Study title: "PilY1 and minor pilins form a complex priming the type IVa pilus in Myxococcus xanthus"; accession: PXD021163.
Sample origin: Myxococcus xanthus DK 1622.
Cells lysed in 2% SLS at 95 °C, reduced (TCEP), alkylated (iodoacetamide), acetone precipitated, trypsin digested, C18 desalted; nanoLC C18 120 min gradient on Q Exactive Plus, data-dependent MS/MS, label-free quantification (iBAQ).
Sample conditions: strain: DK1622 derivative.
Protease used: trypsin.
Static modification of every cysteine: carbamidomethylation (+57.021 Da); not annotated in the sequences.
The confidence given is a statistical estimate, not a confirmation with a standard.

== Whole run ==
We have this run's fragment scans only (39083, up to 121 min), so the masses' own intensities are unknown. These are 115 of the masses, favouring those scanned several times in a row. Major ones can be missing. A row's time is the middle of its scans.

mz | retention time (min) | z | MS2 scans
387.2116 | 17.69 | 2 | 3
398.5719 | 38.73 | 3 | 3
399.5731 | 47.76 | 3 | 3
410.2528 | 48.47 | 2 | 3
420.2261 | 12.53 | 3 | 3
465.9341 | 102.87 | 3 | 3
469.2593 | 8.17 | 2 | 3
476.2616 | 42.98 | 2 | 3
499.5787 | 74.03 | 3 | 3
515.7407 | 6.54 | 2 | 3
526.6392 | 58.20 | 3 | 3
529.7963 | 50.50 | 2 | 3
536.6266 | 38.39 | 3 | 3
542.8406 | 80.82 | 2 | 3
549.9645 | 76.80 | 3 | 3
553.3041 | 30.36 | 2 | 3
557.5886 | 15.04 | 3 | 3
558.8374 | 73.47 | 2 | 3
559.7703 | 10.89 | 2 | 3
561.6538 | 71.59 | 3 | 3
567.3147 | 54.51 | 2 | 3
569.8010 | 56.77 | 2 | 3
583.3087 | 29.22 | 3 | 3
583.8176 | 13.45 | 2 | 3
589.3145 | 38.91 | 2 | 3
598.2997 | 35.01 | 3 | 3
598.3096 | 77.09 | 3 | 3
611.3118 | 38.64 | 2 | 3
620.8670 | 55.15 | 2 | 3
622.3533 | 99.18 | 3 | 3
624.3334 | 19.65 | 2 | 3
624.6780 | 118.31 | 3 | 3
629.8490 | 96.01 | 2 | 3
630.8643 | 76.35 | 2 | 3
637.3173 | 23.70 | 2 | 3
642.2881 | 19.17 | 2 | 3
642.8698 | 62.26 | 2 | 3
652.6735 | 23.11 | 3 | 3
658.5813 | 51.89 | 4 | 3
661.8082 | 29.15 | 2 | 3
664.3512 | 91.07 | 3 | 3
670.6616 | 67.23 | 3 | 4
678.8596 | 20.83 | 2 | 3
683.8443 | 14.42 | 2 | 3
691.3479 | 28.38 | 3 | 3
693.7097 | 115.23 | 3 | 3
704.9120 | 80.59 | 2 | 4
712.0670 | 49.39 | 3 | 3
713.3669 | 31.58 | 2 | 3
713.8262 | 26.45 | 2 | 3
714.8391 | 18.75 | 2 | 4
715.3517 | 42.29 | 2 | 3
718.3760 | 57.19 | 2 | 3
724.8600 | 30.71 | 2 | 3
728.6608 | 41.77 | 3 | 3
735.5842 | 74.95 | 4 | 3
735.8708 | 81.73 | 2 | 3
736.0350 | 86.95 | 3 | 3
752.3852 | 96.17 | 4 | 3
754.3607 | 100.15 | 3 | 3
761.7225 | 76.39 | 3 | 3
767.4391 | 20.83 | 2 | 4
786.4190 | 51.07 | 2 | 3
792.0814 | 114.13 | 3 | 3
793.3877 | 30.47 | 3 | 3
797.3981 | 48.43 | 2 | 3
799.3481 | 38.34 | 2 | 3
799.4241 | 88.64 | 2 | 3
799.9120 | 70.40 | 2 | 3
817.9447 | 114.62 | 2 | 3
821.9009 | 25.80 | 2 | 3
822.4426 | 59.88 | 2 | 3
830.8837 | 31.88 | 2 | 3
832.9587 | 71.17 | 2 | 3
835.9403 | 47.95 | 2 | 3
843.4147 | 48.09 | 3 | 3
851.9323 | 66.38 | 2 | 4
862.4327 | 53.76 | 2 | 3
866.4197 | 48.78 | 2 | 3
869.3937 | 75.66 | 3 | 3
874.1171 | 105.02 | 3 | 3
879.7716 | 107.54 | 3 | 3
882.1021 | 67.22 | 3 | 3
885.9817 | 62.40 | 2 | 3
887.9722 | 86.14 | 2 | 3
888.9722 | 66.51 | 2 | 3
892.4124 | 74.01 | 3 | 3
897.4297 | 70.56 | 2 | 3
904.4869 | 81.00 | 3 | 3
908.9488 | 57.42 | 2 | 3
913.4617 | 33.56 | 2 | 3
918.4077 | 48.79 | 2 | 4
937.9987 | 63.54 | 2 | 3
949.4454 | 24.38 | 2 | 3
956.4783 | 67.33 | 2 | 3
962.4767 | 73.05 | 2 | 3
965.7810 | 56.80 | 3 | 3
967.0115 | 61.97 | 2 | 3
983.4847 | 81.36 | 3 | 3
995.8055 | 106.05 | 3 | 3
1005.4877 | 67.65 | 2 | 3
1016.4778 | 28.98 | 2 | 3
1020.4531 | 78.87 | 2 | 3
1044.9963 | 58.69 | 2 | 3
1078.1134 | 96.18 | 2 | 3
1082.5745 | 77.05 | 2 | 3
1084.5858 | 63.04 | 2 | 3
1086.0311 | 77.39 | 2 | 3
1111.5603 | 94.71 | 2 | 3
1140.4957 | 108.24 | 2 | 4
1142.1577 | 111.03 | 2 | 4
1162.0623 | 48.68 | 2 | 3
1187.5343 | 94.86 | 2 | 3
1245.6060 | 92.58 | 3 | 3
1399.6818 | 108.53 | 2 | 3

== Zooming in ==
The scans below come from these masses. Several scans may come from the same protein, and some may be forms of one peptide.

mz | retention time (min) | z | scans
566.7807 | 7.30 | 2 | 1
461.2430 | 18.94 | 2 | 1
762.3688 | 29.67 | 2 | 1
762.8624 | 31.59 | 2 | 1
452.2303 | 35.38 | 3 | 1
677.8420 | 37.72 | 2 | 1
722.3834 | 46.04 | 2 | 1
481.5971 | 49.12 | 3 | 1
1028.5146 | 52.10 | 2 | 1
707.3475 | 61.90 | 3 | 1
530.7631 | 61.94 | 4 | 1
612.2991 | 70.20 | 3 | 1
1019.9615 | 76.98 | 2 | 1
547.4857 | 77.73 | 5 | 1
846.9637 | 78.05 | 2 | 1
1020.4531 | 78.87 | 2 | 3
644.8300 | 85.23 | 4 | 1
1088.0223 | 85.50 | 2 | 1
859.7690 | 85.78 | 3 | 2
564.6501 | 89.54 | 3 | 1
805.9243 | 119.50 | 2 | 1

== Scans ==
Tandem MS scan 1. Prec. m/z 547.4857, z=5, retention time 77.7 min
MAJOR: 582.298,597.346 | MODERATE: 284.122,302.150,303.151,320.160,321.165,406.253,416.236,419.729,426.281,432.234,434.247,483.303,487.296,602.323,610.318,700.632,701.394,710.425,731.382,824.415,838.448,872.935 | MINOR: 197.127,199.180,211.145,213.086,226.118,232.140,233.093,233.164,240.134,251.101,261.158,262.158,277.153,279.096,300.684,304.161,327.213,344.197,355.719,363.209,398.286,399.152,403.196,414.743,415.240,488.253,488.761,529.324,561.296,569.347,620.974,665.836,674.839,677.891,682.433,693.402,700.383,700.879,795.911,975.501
Suggested sequence: RLGVGNLYDPGEIEMLHHVDQALR selected as M+1
Confidence: very strong, 99%
Protein: Protein translocase subunit SecA (secA, Q1D1H8)
Peak assignments: 597.35 [b6], 582.30 [y15+++], 838.45 [y7], 426.28 [b4], 824.42 [y14++], 710.43 [b7], 701.39 [y6], 610.32 [y10++], 284.12 [int. PGE], 483.30 [b5], 872.94 [y15++], 731.38 [y12++], 419.73 [y7++], 487.30 [y4], 602.32 [y5], 213.09 [int. DP], 682.43 [a7], 399.15 [int. DPGE], 795.91 [y13++], 488.25 [y8++], 279.10 [int. YD], 674.84 [y11++], 975.50 [y8], 398.29 [a4], 251.10 [int. YD-CO], 665.84 [y11-H2O++], 693.40 [b7-NH3], 327.21 [b3], 569.35 [a6], 355.72 [b7++], 277.15 [int. LY]

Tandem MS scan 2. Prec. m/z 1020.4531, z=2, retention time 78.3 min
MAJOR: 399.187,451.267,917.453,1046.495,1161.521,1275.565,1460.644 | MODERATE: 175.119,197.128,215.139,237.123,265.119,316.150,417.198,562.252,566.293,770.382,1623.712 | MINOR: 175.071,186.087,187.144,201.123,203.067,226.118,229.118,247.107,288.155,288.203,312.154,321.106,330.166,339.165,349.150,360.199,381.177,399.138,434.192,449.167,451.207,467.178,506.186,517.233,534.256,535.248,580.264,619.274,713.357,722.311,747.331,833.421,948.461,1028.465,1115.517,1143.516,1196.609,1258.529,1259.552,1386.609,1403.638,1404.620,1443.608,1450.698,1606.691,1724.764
Suggested sequence: SDITYGQNN(deam)EFGFDYLR
Confidence: very strong, 99%
Protein: Protein translocase subunit SecA (secA, Q1D1H8)
Peak assignments: 1460.64 [y12], 1046.50 [y8], 917.45 [y7], 399.19 [b4-H2O], 1275.57 [y10], 1161.52 [y9], 451.27 [y3], 417.20 [b4], 770.38 [y6], 1623.71 [y13], 175.12 [y1], 237.12 [int. TY-CO], 316.15 [b3], 566.29 [y4], 215.14 [int. IT], 562.25 [b5-H2O], 265.12 [int. TY], 197.13 [int. IT-H2O], 1724.76 [y14], 203.07 [b2], 288.20 [y2], 1443.61 [y12-NH3], 449.17 [int. N(deam)EFG], 713.36 [y5], 247.11 [int. TY-H2O], 1258.53 [y10-NH3], 1386.61 [y11-NH3], 580.26 [b5], 186.09 [int. GQ], 349.15 [int. YGQ], 1606.69 [y13-NH3], 288.16 [a3], 1143.52 [y9-H2O], 201.12 [int. DI-CO], 312.15 [int. DIT-H2O], 330.17 [int. DIT], 619.27 [b6-H2O], 187.14 [int. IT-CO], 175.07 [a2], 229.12 [int. DI], 722.31 [y12-NH3++], 506.19 [int. NN(deam)EF], 747.33 [b7-H2O]

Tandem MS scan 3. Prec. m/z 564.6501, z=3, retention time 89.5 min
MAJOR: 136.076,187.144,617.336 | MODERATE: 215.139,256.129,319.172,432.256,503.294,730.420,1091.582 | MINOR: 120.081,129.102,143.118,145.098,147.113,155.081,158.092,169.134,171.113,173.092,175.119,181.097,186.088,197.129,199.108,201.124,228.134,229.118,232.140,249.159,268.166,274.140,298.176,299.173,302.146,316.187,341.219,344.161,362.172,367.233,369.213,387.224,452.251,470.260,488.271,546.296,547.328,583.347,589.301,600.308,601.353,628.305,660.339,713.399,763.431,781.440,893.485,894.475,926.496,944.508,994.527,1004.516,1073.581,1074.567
Suggested sequence: TLTATLPTYLNALSGR
Confidence: very strong, 99%
Protein: Protein translocase subunit SecA (secA, Q1D1H8)
Peak assignments: 187.14 [a2], 617.34 [y6], 136.08 [imm. Y], 432.26 [y4], 215.14 [b2], 503.29 [y5], 319.17 [y3], 1091.58 [y10], 730.42 [y7], 256.13 [int. TAT-H2O], 175.12 [y1], 893.49 [y8], 274.14 [int. TAT], 583.35 [b6-H2O], 158.09 [y1-NH3], 369.21 [b4-H2O], 173.09 [int. TA], 470.26 [b5-H2O], 600.31 [y6-NH3], 994.53 [y9], 1073.58 [y10-H2O], 298.18 [b3-H2O], 171.11 [int. PT-CO], 199.11 [int. PT], 228.13 [int. LN], 181.10 [int. PT-H2O], 1074.57 [y10-NH3], 232.14 [y2], 362.17 [int. PTY], 546.30 [y10++], 302.15 [y3-NH3], 713.40 [y7-NH3], 145.10 [int. TA-CO], 299.17 [int. LNA], 944.51 [b9-H2O], 601.35 [b6], 781.44 [b8-H2O], 186.09 [int. NA], 316.19 [b3], 344.16 [int. PTY-H2O], 197.13 [b2-H2O], 660.34 [int. PTYLNA], 387.22 [b4], 201.12 [int. LS], 155.08 [int. TA-H2O], 589.30 [int. PTYLN], 488.27 [b5]

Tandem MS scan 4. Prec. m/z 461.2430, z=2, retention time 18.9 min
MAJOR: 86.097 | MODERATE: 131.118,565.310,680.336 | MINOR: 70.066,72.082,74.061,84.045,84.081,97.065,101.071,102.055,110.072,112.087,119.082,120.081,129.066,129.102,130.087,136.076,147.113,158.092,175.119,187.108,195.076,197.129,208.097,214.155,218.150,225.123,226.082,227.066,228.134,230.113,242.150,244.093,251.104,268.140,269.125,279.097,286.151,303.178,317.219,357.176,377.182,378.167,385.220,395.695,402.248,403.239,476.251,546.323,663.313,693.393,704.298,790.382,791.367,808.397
Suggested sequence: LQDYVQR
Confidence: very strong, 99%
Protein: Protein translocase subunit SecA (secA, Q1D1H8)
Peak assignments: 86.10 [imm. L/I], 680.34 [y5], 565.31 [y4], 175.12 [y1], 242.15 [b2], 395.70 [y6-H2O++], 72.08 [imm. V], 791.37 [y6-NH3], 136.08 [imm. Y], 303.18 [y2], 808.40 [y6], 225.12 [b2-NH3], 402.25 [y3], 286.15 [y2-NH3], 101.07 [imm. Q], 84.05 [imm. Q-NH3], 244.09 [int. QD], 279.10 [int. DY], 357.18 [b3], 228.13 [int. VQ], 158.09 [y1-NH3], 112.09 [imm. R-NH3], 385.22 [y3-NH3], 251.10 [int. DY-CO], 378.17 [int. DYV], 663.31 [y5-NH3], 214.16 [a2], 790.38 [y6-H2O]

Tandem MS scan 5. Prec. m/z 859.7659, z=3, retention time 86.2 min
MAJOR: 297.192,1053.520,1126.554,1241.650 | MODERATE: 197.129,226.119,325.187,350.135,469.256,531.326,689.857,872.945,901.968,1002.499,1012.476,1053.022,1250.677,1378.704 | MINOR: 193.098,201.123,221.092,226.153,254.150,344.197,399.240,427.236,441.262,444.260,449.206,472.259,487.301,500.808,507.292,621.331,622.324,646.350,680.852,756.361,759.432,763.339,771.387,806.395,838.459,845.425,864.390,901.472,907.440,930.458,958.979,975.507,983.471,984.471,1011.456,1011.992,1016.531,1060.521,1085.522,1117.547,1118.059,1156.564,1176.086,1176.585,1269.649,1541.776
Suggested sequence: LGVGNLYDPGEIEMLHHVDQALR selected as M+1
Confidence: moderate, 65%
Could also be: LGVGN(deam)LYDPGEIEMLHHVDQALR (very weak, 20%); something unlisted (very weak, 15%)
A deamidated peptide is hard to tell from a heavier isotope of the unmodified one.
Protein: Protein translocase subunit SecA (secA, Q1D1H8)
Peak assignments, taking the likeliest candidate: 872.95 [y15++], 1011.99 [y17++], 975.51 [y8], 838.46 [y7], 487.30 [y4], 930.46 [y16++]

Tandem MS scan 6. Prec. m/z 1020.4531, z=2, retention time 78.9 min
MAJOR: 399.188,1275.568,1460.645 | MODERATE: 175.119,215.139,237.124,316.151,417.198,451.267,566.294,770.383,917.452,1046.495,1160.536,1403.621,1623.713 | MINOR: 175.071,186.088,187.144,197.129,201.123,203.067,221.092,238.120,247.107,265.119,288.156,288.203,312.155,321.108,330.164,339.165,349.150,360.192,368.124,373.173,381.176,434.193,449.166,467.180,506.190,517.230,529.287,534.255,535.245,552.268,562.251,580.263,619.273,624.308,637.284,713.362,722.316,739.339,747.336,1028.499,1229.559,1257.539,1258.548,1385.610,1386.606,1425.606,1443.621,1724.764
Same precursor as scan 2. A modification may sit on another residue here, which would move the fragments between the two sites. Shared peaks include scan 2's y5, y6, y7, y8, y10, y12, y13 and y14.
Suggested sequence: SDITYGQN(deam)NEFGFDYLR
Confidence: very strong, 98%
Protein: Protein translocase subunit SecA (secA, Q1D1H8)
Peak assignments: 1460.65 [y12], 1275.57 [y10], 399.19 [b4-H2O], 770.38 [y6], 451.27 [y3], 917.45 [y7], 1160.54 [y9], 1623.71 [y13], 417.20 [b4], 175.12 [y1], 1046.50 [y8], 316.15 [b3], 237.12 [int. TY-CO], 566.29 [y4], 215.14 [int. IT], 1403.62 [y11], 1443.62 [y12-NH3], 1724.76 [y14], 1386.61 [y11-NH3], 265.12 [int. TY], 197.13 [int. IT-H2O], 203.07 [b2], 288.20 [y2], 562.25 [b5-H2O], 713.36 [y5], 349.15 [int. YGQ], 312.16 [int. DIT-H2O], 1258.55 [y10-NH3], 288.16 [a3], 247.11 [int. TY-H2O], 580.26 [b5], 187.14 [int. IT-CO], 552.27 [a5], 186.09 [int. GQ], 330.16 [int. DIT], 506.19 [int. N(deam)NEF], 1385.61 [y11-H2O], 221.09 [int. YG], 722.32 [y12-NH3++], 637.28 [b6], 175.07 [a2], 747.34 [b7-H2O], 619.27 [b6-H2O]

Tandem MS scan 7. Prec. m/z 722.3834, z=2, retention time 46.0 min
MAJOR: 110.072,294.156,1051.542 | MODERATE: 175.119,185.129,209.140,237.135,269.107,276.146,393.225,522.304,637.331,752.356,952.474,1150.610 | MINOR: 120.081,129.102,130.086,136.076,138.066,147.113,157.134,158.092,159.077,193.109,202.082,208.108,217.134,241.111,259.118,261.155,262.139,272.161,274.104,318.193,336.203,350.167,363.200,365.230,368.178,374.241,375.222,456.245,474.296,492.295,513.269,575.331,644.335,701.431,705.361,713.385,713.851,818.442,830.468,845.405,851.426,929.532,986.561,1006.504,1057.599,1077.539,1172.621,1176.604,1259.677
Suggested sequence: GVHVVTVN(deam)DYLAR
Confidence: very strong, 99%
Protein: Protein translocase subunit SecA (secA, Q1D1H8)
Peak assignments: 294.16 [b3], 110.07 [imm. H], 1051.54 [y9], 393.23 [b4], 952.47 [y8], 276.15 [b3-H2O], 637.33 [y5], 237.14 [int. VH], 752.36 [y6], 1150.61 [y10], 209.14 [int. VH-CO], 522.30 [y4], 185.13 [int. LA], 175.12 [y1], 157.13 [int. LA-CO], 129.10 [a2], 365.23 [a4], 492.30 [b5], 851.43 [y7], 644.34 [y11++], 336.20 [int. VHV], 136.08 [imm. Y], 575.33 [b6-H2O], 713.39 [parent-H2O++], 158.09 [y1-NH3]

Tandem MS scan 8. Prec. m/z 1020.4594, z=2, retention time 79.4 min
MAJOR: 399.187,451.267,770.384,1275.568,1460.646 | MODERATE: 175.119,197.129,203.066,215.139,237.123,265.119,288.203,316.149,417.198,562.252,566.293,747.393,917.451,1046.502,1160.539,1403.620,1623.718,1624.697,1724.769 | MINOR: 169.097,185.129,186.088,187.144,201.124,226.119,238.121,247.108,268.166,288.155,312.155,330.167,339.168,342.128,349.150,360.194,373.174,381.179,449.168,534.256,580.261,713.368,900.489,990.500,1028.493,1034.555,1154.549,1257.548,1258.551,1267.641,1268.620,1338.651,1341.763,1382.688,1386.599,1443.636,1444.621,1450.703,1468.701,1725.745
The same precursor as scan 2. A modification may sit on another residue here, which would move the fragments between the two sites. Shared peaks include scan 2's y5, y6, y7, y8, y10, y12, y13 and y14.
Suggested sequence: SDITYGQN(deam)NEFGFDYLR
Confidence: strong, 90%
Protein: Protein translocase subunit SecA (secA, Q1D1H8)
Peak assignments: 1460.65 [y12], 1275.57 [y10], 399.19 [b4-H2O], 451.27 [y3], 770.38 [y6], 417.20 [b4], 917.45 [y7], 175.12 [y1], 1160.54 [y9], 1623.72 [y13], 316.15 [b3], 237.12 [int. TY-CO], 1046.50 [y8], 215.14 [int. IT], 197.13 [int. IT-H2O], 566.29 [y4], 203.07 [b2], 265.12 [int. TY], 562.25 [b5-H2O], 1403.62 [y11], 288.20 [y2], 1724.77 [y14], 713.37 [y5], 1258.55 [y10-NH3], 288.16 [a3], 1386.60 [y11-NH3], 580.26 [b5], 186.09 [int. GQ], 1257.55 [y10-H2O], 312.16 [int. DIT-H2O], 330.17 [int. DIT], 1028.49 [y8-H2O], 187.14 [int. IT-CO], 349.15 [int. YGQ], 247.11 [int. TY-H2O]

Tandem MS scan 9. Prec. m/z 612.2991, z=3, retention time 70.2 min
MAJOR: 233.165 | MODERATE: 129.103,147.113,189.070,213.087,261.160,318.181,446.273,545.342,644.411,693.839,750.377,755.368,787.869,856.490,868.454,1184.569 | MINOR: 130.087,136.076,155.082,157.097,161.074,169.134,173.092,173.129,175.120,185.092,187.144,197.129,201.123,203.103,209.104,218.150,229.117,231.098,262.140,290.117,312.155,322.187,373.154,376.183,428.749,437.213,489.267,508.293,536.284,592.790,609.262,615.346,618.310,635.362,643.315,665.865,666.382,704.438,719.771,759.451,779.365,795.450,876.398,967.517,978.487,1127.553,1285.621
Suggested sequence: FLGMTTGCVLHELNDK
Confidence: very strong, 99%
Protein: Protein translocase subunit SecA (secA, Q1D1H8)
Peak assignments: 233.17 [a2], 129.10 [y1-H2O], 318.18 [b3], 755.37 [y6], 787.87 [y14++], 261.16 [b2], 147.11 [y1], 693.84 [y12++], 868.45 [y7], 1184.57 [y10], 189.07 [int. GM], 643.32 [y11++], 203.10 [int. TT], 185.09 [int. TT-H2O], 618.31 [y5], 130.09 [y1-NH3], 489.27 [y4], 1285.62 [y11], 161.07 [int. GM-CO], 262.14 [y2], 376.18 [y3], 967.52 [y8], 592.79 [y10++], 1127.55 [y9], 290.12 [int. GMT]

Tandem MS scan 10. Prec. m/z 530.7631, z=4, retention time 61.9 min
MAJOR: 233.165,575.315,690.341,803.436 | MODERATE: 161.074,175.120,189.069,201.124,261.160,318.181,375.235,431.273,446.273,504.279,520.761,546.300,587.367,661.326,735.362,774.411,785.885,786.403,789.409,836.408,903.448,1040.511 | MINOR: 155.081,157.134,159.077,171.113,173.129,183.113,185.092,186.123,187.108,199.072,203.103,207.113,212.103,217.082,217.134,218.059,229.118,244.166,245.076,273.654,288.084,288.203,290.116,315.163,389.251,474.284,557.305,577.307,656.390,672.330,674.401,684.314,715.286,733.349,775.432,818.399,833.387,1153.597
Compared with scan 9, the neutral mass is about 285.15 Da heavier. Shared peaks include scan 9's b2 and b3. Shifted by that mass: scan 9's y3 to 661.33 (y5 here), y4 to 774.41 (y6 here), y5 to 903.45 (y7 here), y6 to 1040.51 (y8 here), y7 to 1153.60 (y9 here).
Suggested sequence: FLGMTTGCVLHELN(deam)DKQR
Confidence: very strong, 99%
Protein: Protein translocase subunit SecA (secA, Q1D1H8)
Peak assignments: 233.17 [a2], 175.12 [y1], 735.36 [y12++], 836.41 [y14++], 546.30 [y4], 161.07 [int. GM-CO], 785.89 [y13++], 661.33 [y5], 431.27 [y3], 1040.51 [y8], 261.16 [b2], 774.41 [y6], 201.12 [int. LN(deam)-CO], 903.45 [y7], 189.07 [int. GM], 520.76 [y8++], 318.18 [b3], 229.12 [int. LN(deam)], 273.65 [y4++], 185.09 [int. TT-H2O], 577.31 [y9++], 1153.60 [y9], 171.11 [int. LG], 159.08 [int. TG], 218.06 [int. GC], 203.10 [int. TT], 290.12 [int. GMT]

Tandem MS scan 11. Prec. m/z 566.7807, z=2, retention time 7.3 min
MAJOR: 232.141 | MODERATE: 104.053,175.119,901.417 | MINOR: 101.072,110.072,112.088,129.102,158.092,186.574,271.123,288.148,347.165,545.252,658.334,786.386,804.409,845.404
Suggested sequence: MRQEIQN(deam)GR
Confidence: very strong, 99%
Protein: Protein translocase subunit SecA (secA, Q1D1H8)
Peak assignments: 232.14 [y2], 901.42 [b7], 175.12 [y1], 104.05 [imm. M], 271.12 [b2-NH3], 347.17 [y3], 112.09 [imm. R-NH3], 288.15 [b2], 786.39 [b6], 845.40 [y7], 101.07 [imm. Q], 158.09 [y1-NH3], 658.33 [b5], 545.25 [b4]

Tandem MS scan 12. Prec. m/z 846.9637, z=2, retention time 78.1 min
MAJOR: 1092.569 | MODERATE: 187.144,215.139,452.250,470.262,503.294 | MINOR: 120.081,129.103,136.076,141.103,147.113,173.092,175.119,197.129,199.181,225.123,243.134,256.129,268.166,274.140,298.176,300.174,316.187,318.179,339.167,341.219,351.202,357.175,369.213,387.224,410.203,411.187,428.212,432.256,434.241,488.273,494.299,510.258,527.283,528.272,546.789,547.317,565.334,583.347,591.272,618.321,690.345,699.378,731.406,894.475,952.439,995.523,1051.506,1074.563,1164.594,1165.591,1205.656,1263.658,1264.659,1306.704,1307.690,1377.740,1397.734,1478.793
Against scan 3, the neutral mass is about 0.98 Da heavier. Shared peaks include scan 3's b2, b3, b4, b5, y1, y4 and y5. Shifted by that mass: that scan's y6 to 618.32, y7 to 731.41, y8 to 894.48, y9 to 995.52, y10 to 1092.57.
Suggested sequence: TLTATLPTYLN(deam)ALSGR
Confidence: very strong, 99%
Protein: Protein translocase subunit SecA (secA, Q1D1H8)
Peak assignments: 1092.57 [y10], 503.29 [y5], 215.14 [b2], 187.14 [a2], 470.26 [b5-H2O], 618.32 [y6], 369.21 [b4-H2O], 256.13 [int. TAT-H2O], 298.18 [b3-H2O], 1205.66 [y11], 1306.70 [y12], 197.13 [b2-H2O], 731.41 [y7], 583.35 [b6-H2O], 175.12 [y1], 136.08 [imm. Y], 274.14 [int. TAT], 316.19 [b3], 488.27 [b5], 546.79 [y10++], 1074.56 [y10-H2O], 173.09 [int. TA], 1377.74 [y13], 894.48 [y8], 995.52 [y9], 1478.79 [y14], 432.26 [y4], 387.22 [b4]

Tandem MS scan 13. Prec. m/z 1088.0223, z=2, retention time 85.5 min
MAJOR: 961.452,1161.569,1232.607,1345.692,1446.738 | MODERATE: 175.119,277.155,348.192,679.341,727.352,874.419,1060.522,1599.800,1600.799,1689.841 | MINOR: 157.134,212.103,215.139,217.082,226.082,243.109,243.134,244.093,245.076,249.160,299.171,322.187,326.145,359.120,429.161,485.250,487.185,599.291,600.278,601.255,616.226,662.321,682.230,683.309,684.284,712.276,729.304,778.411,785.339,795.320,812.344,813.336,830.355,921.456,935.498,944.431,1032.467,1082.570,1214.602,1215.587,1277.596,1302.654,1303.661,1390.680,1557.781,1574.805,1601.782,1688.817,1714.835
Suggested sequence: IEN(deam)ENQTLATVSFQNYFR
Confidence: moderate, 65%
Could also be: IENEN(deam)QTLATVSFQNYFR (very weak, 35%)
The site of the modification is ambiguous.
Protein: Protein translocase subunit SecA (secA, Q1D1H8)
Peak assignments, taking the likeliest candidate: 1232.61 [y10], 961.45 [y7], 1161.57 [y9], 1345.69 [y11], 1446.74 [y12], 1060.52 [y8], 175.12 [y1], 874.42 [y6], 727.35 [y5], 599.29 [y4], 243.13 [b2], 215.14 [a2], 1574.81 [y13], 359.12 [int. N(deam)EN], 243.11 [int. NQ], 322.19 [y2], 485.25 [y3], 830.36 [b7], 244.09 [int. EN], 812.34 [b7-H2O], 712.28 [b6-NH3], 1557.78 [y13-NH3], 729.30 [b6], 217.08 [int. EN(deam)-CO], 226.08 [int. EN-H2O], 245.08 [int. EN(deam)], 1215.59 [y10-NH3], 944.43 [y7-NH3]

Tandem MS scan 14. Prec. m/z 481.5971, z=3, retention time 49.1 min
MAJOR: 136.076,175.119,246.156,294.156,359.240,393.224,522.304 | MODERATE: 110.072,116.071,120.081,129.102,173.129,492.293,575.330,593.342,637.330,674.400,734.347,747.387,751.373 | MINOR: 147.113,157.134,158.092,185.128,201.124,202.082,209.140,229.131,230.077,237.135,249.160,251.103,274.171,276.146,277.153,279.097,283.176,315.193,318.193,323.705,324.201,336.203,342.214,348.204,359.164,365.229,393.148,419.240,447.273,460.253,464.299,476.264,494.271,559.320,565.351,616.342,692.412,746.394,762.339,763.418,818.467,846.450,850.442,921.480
Against scan 7, this peptide measures about 0.98 Da lighter. Recurring here: scan 7's b3, b4, b5, y1, y4 and y5. Shifted by that mass: scan 7's y6 to 751.37, y7 to 850.44.
Suggested sequence: GVHVVTVNDYLAR
Confidence: very strong, 99%
Protein: Protein translocase subunit SecA (secA, Q1D1H8)
Peak assignments: 359.24 [y3], 136.08 [imm. Y], 522.30 [y4], 246.16 [y2], 175.12 [y1], 294.16 [b3], 393.22 [b4], 751.37 [y6], 637.33 [y5], 575.33 [b6-H2O], 593.34 [b6], 492.29 [b5], 110.07 [imm. H], 173.13 [int. VT-CO], 674.40 [b7-H2O], 129.10 [a2], 734.35 [y6-NH3], 230.08 [int. ND], 229.13 [y2-NH3], 237.14 [int. VH], 201.12 [int. VT], 276.15 [b3-H2O], 850.44 [y7], 158.09 [y1-NH3], 365.23 [a4], 251.10 [int. DY-CO], 464.30 [a5], 209.14 [int. VH-CO], 336.20 [int. VHV], 342.21 [y3-NH3], 692.41 [b7], 921.48 [b9], 157.13 [int. LA-CO], 202.08 [int. ND-CO], 185.13 [int. LA], 279.10 [int. DY], 249.16 [int. YL-CO], 277.15 [int. YL]

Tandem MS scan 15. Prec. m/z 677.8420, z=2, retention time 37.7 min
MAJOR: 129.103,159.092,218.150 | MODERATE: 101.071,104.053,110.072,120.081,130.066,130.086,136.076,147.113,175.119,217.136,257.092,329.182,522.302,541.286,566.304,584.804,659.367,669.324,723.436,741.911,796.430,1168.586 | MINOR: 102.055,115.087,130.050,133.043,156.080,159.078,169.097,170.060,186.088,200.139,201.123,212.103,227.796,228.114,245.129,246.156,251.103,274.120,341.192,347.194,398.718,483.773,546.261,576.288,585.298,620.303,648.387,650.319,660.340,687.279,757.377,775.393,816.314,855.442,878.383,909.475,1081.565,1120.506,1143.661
Suggested sequence: WSDGLHQAIEAK
Confidence: very strong, 99%
Protein: Protein translocase subunit SecA (secA, Q1D1H8)
Peak assignments: 159.09 [imm. W], 129.10 [y1-H2O], 218.15 [y2], 147.11 [y1], 110.07 [imm. H], 130.09 [y1-NH3], 669.32 [parent-NH3++], 1168.59 [y11], 541.29 [y10++], 584.80 [y11++], 796.43 [y7], 101.07 [imm. Q], 659.37 [y6], 329.18 [y3-H2O], 102.06 [imm. E], 274.12 [b2], 483.77 [y9++], 1081.57 [y10], 878.38 [b8-NH3], 1120.51 [b10-NH3], 200.14 [y2-H2O], 347.19 [y3], 398.72 [y7++], 201.12 [y2-NH3], 576.29 [y11-NH3++]

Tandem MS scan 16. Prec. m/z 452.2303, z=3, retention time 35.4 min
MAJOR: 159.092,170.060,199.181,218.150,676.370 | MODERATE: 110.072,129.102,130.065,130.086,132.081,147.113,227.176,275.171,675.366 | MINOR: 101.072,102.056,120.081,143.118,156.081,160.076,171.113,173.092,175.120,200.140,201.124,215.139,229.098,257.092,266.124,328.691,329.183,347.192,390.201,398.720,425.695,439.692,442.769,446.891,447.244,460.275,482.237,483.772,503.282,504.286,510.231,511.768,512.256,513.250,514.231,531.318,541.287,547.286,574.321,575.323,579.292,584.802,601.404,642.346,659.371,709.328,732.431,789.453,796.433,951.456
Same neutral mass as scan 15, in a different charge state, but 2 min earlier. Shared peaks include scan 15's y2, y3, y6, y7, y7++, y9++, y10++ and y11++.
Suggested sequence: WSDGLHQAIEAK
Confidence: very strong, 99%
Protein: Protein translocase subunit SecA (secA, Q1D1H8)
Peak assignments: 159.09 [imm. W], 218.15 [y2], 129.10 [y1-H2O], 147.11 [y1], 110.07 [imm. H], 130.09 [y1-NH3], 483.77 [y9++], 398.72 [y7++], 102.06 [imm. E], 584.80 [y11++], 329.18 [y3-H2O], 390.20 [y11+++], 659.37 [y6], 531.32 [y5], 541.29 [y10++], 101.07 [imm. Q], 200.14 [y2-H2O], 347.19 [y3], 796.43 [y7], 642.35 [y6-NH3], 439.69 [b8-NH3++], 460.28 [y4], 201.12 [y2-NH3]

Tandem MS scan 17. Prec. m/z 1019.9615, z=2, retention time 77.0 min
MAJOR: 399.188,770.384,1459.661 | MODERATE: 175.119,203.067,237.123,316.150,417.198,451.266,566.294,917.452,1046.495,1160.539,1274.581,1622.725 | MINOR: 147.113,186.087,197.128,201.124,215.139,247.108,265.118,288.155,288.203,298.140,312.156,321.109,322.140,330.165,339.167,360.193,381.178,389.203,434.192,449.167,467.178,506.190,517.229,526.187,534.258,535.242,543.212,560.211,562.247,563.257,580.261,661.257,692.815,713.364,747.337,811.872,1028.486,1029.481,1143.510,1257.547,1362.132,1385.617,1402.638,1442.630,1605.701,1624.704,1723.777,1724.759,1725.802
Compared with scan 2, this peptide measures about 0.98 Da lighter. Recurring here: scan 2's y1, y2, y3, y4, y5, y6, y7 and y8. Shifted by that mass: that scan's y9 to 1160.54, y10 to 1274.58, y12 to 1459.66, y13 to 1622.73, y14 to 1723.78.
Suggested sequence: SDITYGQNNEFGFDYLR
Confidence: very strong, 99%
Protein: Protein translocase subunit SecA (secA, Q1D1H8)
Peak assignments: 1459.66 [y12], 770.38 [y6], 399.19 [b4-H2O], 917.45 [y7], 451.27 [y3], 1274.58 [y10], 417.20 [b4], 1622.73 [y13], 175.12 [y1], 566.29 [y4], 1160.54 [y9], 316.15 [b3], 237.12 [int. TY-CO], 1046.50 [y8], 203.07 [b2], 215.14 [int. IT], 1402.64 [y11], 1442.63 [y12-NH3], 1723.78 [y14], 265.12 [int. TY], 288.20 [y2], 197.13 [int. IT-H2O], 1385.62 [y11-NH3], 1257.55 [y10-NH3], 562.25 [b5-H2O], 713.36 [y5], 247.11 [int. TY-H2O], 312.16 [int. DIT-H2O], 1605.70 [y13-NH3], 288.16 [a3], 580.26 [b5], 1143.51 [y9-NH3], 186.09 [int. GQ], 330.17 [int. DIT], 389.20 [a4], 1029.48 [y8-H2O isotope], 1028.49 [y8-H2O], 298.14 [b3-H2O], 322.14 [int. TYG], 747.34 [b7-H2O], 692.82 [y11-H2O++], 811.87 [y13++]

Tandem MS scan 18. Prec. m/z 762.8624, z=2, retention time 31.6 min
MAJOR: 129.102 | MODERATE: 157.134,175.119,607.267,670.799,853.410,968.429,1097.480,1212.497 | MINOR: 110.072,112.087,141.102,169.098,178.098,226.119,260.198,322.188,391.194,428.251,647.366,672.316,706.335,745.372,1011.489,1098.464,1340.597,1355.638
Suggested sequence: ALKDEDFVSETN(deam)R
Confidence: very strong, 99%
Protein: Protein translocase subunit SecA (secA, Q1D1H8)
Peak assignments: 1212.50 [y10], 175.12 [y1], 670.80 [y11++], 1097.48 [y9], 157.13 [a2], 607.27 [y5], 968.43 [y8], 853.41 [y7], 706.34 [y6], 672.32 [b6], 1340.60 [y11], 428.25 [b4], 391.19 [y3], 112.09 [imm. R-NH3]

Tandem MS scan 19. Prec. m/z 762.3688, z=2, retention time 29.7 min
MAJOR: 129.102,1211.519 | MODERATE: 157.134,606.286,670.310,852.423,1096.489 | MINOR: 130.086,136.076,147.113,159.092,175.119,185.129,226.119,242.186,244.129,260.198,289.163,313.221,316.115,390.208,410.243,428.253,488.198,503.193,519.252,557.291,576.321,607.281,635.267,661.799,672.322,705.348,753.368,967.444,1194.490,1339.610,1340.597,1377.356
Relative to scan 18, this peptide measures about 0.99 Da lighter. Recurring here: scan 18's b4, b6 and y1. Moved by the same mass: scan 18's y3 to 390.21, y5 to 606.29, y6 to 705.35, y7 to 852.42, y8 to 967.44.
Suggested sequence: ALKDEDFVSETNR
Confidence: very strong, 99%
Protein: Protein translocase subunit SecA (secA, Q1D1H8)
Peak assignments: 1211.52 [y10], 852.42 [y7], 670.31 [y11++], 606.29 [y5], 1096.49 [y9], 157.13 [a2], 967.44 [y8], 705.35 [y6], 428.25 [b4], 175.12 [y1], 1339.61 [y11], 390.21 [y3], 185.13 [b2], 244.13 [int. KD], 242.19 [int. LK], 488.20 [int. KDED], 557.29 [b5], 753.37 [parent-H2O++], 672.32 [b6], 410.24 [b4-H2O], 1194.49 [y10-NH3], 661.80 [y11-NH3++], 313.22 [b3], 519.25 [y4], 289.16 [y2]

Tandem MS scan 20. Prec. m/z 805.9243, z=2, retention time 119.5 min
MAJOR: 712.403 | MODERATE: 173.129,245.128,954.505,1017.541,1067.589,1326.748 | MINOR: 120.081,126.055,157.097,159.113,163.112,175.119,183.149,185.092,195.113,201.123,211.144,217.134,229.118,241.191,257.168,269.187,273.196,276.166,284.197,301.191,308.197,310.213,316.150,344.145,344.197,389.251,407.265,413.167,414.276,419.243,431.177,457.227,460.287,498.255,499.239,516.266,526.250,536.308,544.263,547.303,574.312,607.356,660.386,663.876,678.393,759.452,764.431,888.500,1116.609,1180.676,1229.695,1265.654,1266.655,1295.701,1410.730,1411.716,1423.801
Suggested sequence: SLDDLLFEAFAITR
Confidence: very strong, 99%
Protein: Protein translocase subunit SecA (secA, Q1D1H8)
Peak assignments: 954.51 [y8], 1067.59 [y9], 173.13 [a2], 201.12 [b2], 678.39 [y6], 175.12 [y1], 431.18 [b4], 413.17 [b4-H2O], 344.15 [int. LDD], 607.36 [y5], 316.15 [b3], 1410.73 [y12], 544.26 [b5], 516.27 [a5], 526.25 [b5-H2O], 660.39 [y6-H2O], 460.29 [y4], 276.17 [y2], 1180.68 [y10], 120.08 [imm. F], 1295.70 [y11], 457.23 [int. LDDL], 389.25 [y3]

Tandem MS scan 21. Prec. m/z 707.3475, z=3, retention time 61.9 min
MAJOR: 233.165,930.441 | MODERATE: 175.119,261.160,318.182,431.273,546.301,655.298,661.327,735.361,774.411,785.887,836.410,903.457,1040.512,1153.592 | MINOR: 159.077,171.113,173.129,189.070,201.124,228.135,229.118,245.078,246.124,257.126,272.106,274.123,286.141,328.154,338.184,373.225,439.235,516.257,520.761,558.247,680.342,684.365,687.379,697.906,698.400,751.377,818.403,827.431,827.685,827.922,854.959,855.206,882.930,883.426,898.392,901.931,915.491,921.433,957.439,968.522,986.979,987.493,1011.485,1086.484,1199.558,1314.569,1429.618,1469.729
The same neutral mass as scan 10, at another charge and at about the same time. The peaks in common include that scan's y6, y7, y8, y8++, y9, y12++, y13++ and y14++.
Suggested sequence: FLGMTTGCVLHELN(deam)DKQR
Confidence: very strong, 99%
Protein: Protein translocase subunit SecA (secA, Q1D1H8)
Peak assignments: 233.17 [a2], 930.44 [y16++], 546.30 [y4], 318.18 [b3], 836.41 [y14++], 175.12 [y1], 431.27 [y3], 261.16 [b2], 1040.51 [y8], 661.33 [y5], 774.41 [y6], 785.89 [y13++], 903.46 [y7], 735.36 [y12++], 1153.59 [y9], 921.43 [y16-H2O++], 201.12 [int. LN(deam)-CO], 901.93 [y15++], 520.76 [y8++], 229.12 [int. LN(deam)], 986.98 [y17++], 189.07 [int. GM], 171.11 [int. LG], 159.08 [int. TG], 1469.73 [y12]

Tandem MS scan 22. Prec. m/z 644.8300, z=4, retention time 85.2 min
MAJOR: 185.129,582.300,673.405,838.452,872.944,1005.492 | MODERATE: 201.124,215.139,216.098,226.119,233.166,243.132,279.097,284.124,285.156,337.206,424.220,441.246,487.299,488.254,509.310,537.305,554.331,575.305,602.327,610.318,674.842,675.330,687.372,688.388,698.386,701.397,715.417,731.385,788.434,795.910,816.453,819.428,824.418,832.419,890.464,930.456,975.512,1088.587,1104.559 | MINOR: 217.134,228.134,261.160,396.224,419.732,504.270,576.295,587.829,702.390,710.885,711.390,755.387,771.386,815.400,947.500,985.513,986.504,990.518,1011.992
Suggested sequence: LGVGNLYDPGEIEMLHHVDQALR
Confidence: very strong, 99%
Protein: Protein translocase subunit SecA (secA, Q1D1H8)
Peak assignments: 872.94 [y15++], 185.13 [int. AL], 838.45 [y7], 582.30 [y15+++], 674.84 [y11++], 824.42 [y14++], 975.51 [y8], 731.39 [y12++], 701.40 [y6], 284.12 [int. PGE], 487.30 [y4], 832.42 [b8], 424.22 [b5-NH3], 488.25 [y8++], 602.33 [y5], 930.46 [y16++], 537.31 [b6-NH3], 215.14 [int. EI-CO], 795.91 [y13++], 279.10 [int. YD], 610.32 [y10++], 285.16 [int. GNL], 554.33 [b6], 1088.59 [y9], 243.13 [int. EI], 441.25 [b5], 419.73 [y7++], 986.50 [b10], 228.13 [int. NL], 815.40 [b8-NH3], 1011.99 [y17++]

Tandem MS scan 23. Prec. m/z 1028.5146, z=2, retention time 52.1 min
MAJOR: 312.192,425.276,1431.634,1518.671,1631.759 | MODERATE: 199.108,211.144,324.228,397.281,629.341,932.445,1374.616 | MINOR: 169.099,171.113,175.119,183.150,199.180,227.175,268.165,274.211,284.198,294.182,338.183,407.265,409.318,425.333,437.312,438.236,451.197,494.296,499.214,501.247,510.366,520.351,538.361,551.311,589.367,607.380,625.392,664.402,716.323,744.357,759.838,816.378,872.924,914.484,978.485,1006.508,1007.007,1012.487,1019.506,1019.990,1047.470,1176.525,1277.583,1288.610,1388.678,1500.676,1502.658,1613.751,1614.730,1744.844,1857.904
Suggested sequence: TPLIISGPTEDSTDKYYR
Confidence: very strong, 99%
Protein: Protein translocase subunit SecA (secA, Q1D1H8)
Peak assignments: 312.19 [b3], 1518.67 [y13], 425.28 [b4], 1631.76 [y14], 1431.63 [y12], 1374.62 [y11], 397.28 [a4], 629.34 [y4], 211.14 [int. PL], 932.45 [y7], 324.23 [int. PLI], 199.11 [b2], 538.36 [b5], 759.84 [y13++], 294.18 [b3-H2O], 171.11 [a2], 407.27 [b4-H2O], 1744.84 [y15], 1047.47 [y8], 437.31 [int. PLII], 227.18 [int. LI], 175.12 [y1], 1019.51 [parent-H2O++], 501.25 [y3], 510.37 [a5], 183.15 [int. PL-CO], 520.35 [b5-H2O], 199.18 [int. LI-CO], 872.92 [y15++], 816.38 [y14++], 716.32 [y12++], 625.39 [b6], 1613.75 [y14-H2O], 1614.73 [y14-NH3], 664.40 [b7-H2O], 338.18 [y2], 607.38 [b6-H2O], 1176.53 [y9], 284.20 [a3]

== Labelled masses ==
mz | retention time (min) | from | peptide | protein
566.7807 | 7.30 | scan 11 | MRQEIQN(deam)GR | secA
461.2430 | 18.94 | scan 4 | LQDYVQR | secA
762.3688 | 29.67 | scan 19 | ALKDEDFVSETNR | secA
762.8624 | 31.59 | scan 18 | ALKDEDFVSETN(deam)R | secA
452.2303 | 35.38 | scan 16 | WSDGLHQAIEAK | secA
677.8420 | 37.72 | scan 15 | WSDGLHQAIEAK | secA
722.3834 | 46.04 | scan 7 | GVHVVTVN(deam)DYLAR | secA
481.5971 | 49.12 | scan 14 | GVHVVTVNDYLAR | secA
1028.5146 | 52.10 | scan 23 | TPLIISGPTEDSTDKYYR | secA
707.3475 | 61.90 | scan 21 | FLGMTTGCVLHELN(deam)DKQR | secA
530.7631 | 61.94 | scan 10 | FLGMTTGCVLHELN(deam)DKQR | secA
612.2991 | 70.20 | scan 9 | FLGMTTGCVLHELNDK | secA
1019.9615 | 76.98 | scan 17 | SDITYGQNNEFGFDYLR | secA
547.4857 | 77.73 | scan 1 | RLGVGNLYDPGEIEMLHHVDQALR selected as M+1 | secA
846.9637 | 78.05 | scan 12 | TLTATLPTYLN(deam)ALSGR | secA
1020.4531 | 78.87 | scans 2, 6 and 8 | SDITYGQNN(deam)EFGFDYLR | secA
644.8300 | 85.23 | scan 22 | LGVGNLYDPGEIEMLHHVDQALR | secA
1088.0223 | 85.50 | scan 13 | IEN(deam)ENQTLATVSFQNYFR (site uncertain) | secA
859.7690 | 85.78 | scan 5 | LGVGNLYDPGEIEMLHHVDQALR selected as M+1 (uncertain) | secA
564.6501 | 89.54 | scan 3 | TLTATLPTYLNALSGR | secA
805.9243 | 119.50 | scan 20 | SLDDLLFEAFAITR | secA

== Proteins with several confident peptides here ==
- Scans 1, 2, 3, 4, 5, 6, 7, 8, 9, 10, 11, 12, 13, 14, 15, 16, 17, 18, 19, 20, 21, 22 and 23: 14 peptides of Protein translocase subunit SecA (secA, Q1D1H8). These scans cover residues 37-72, 109-137, 149-166, 172-188, 195-201, 221-238, 274-297, 331-342 and 347-364 of its 940 residues.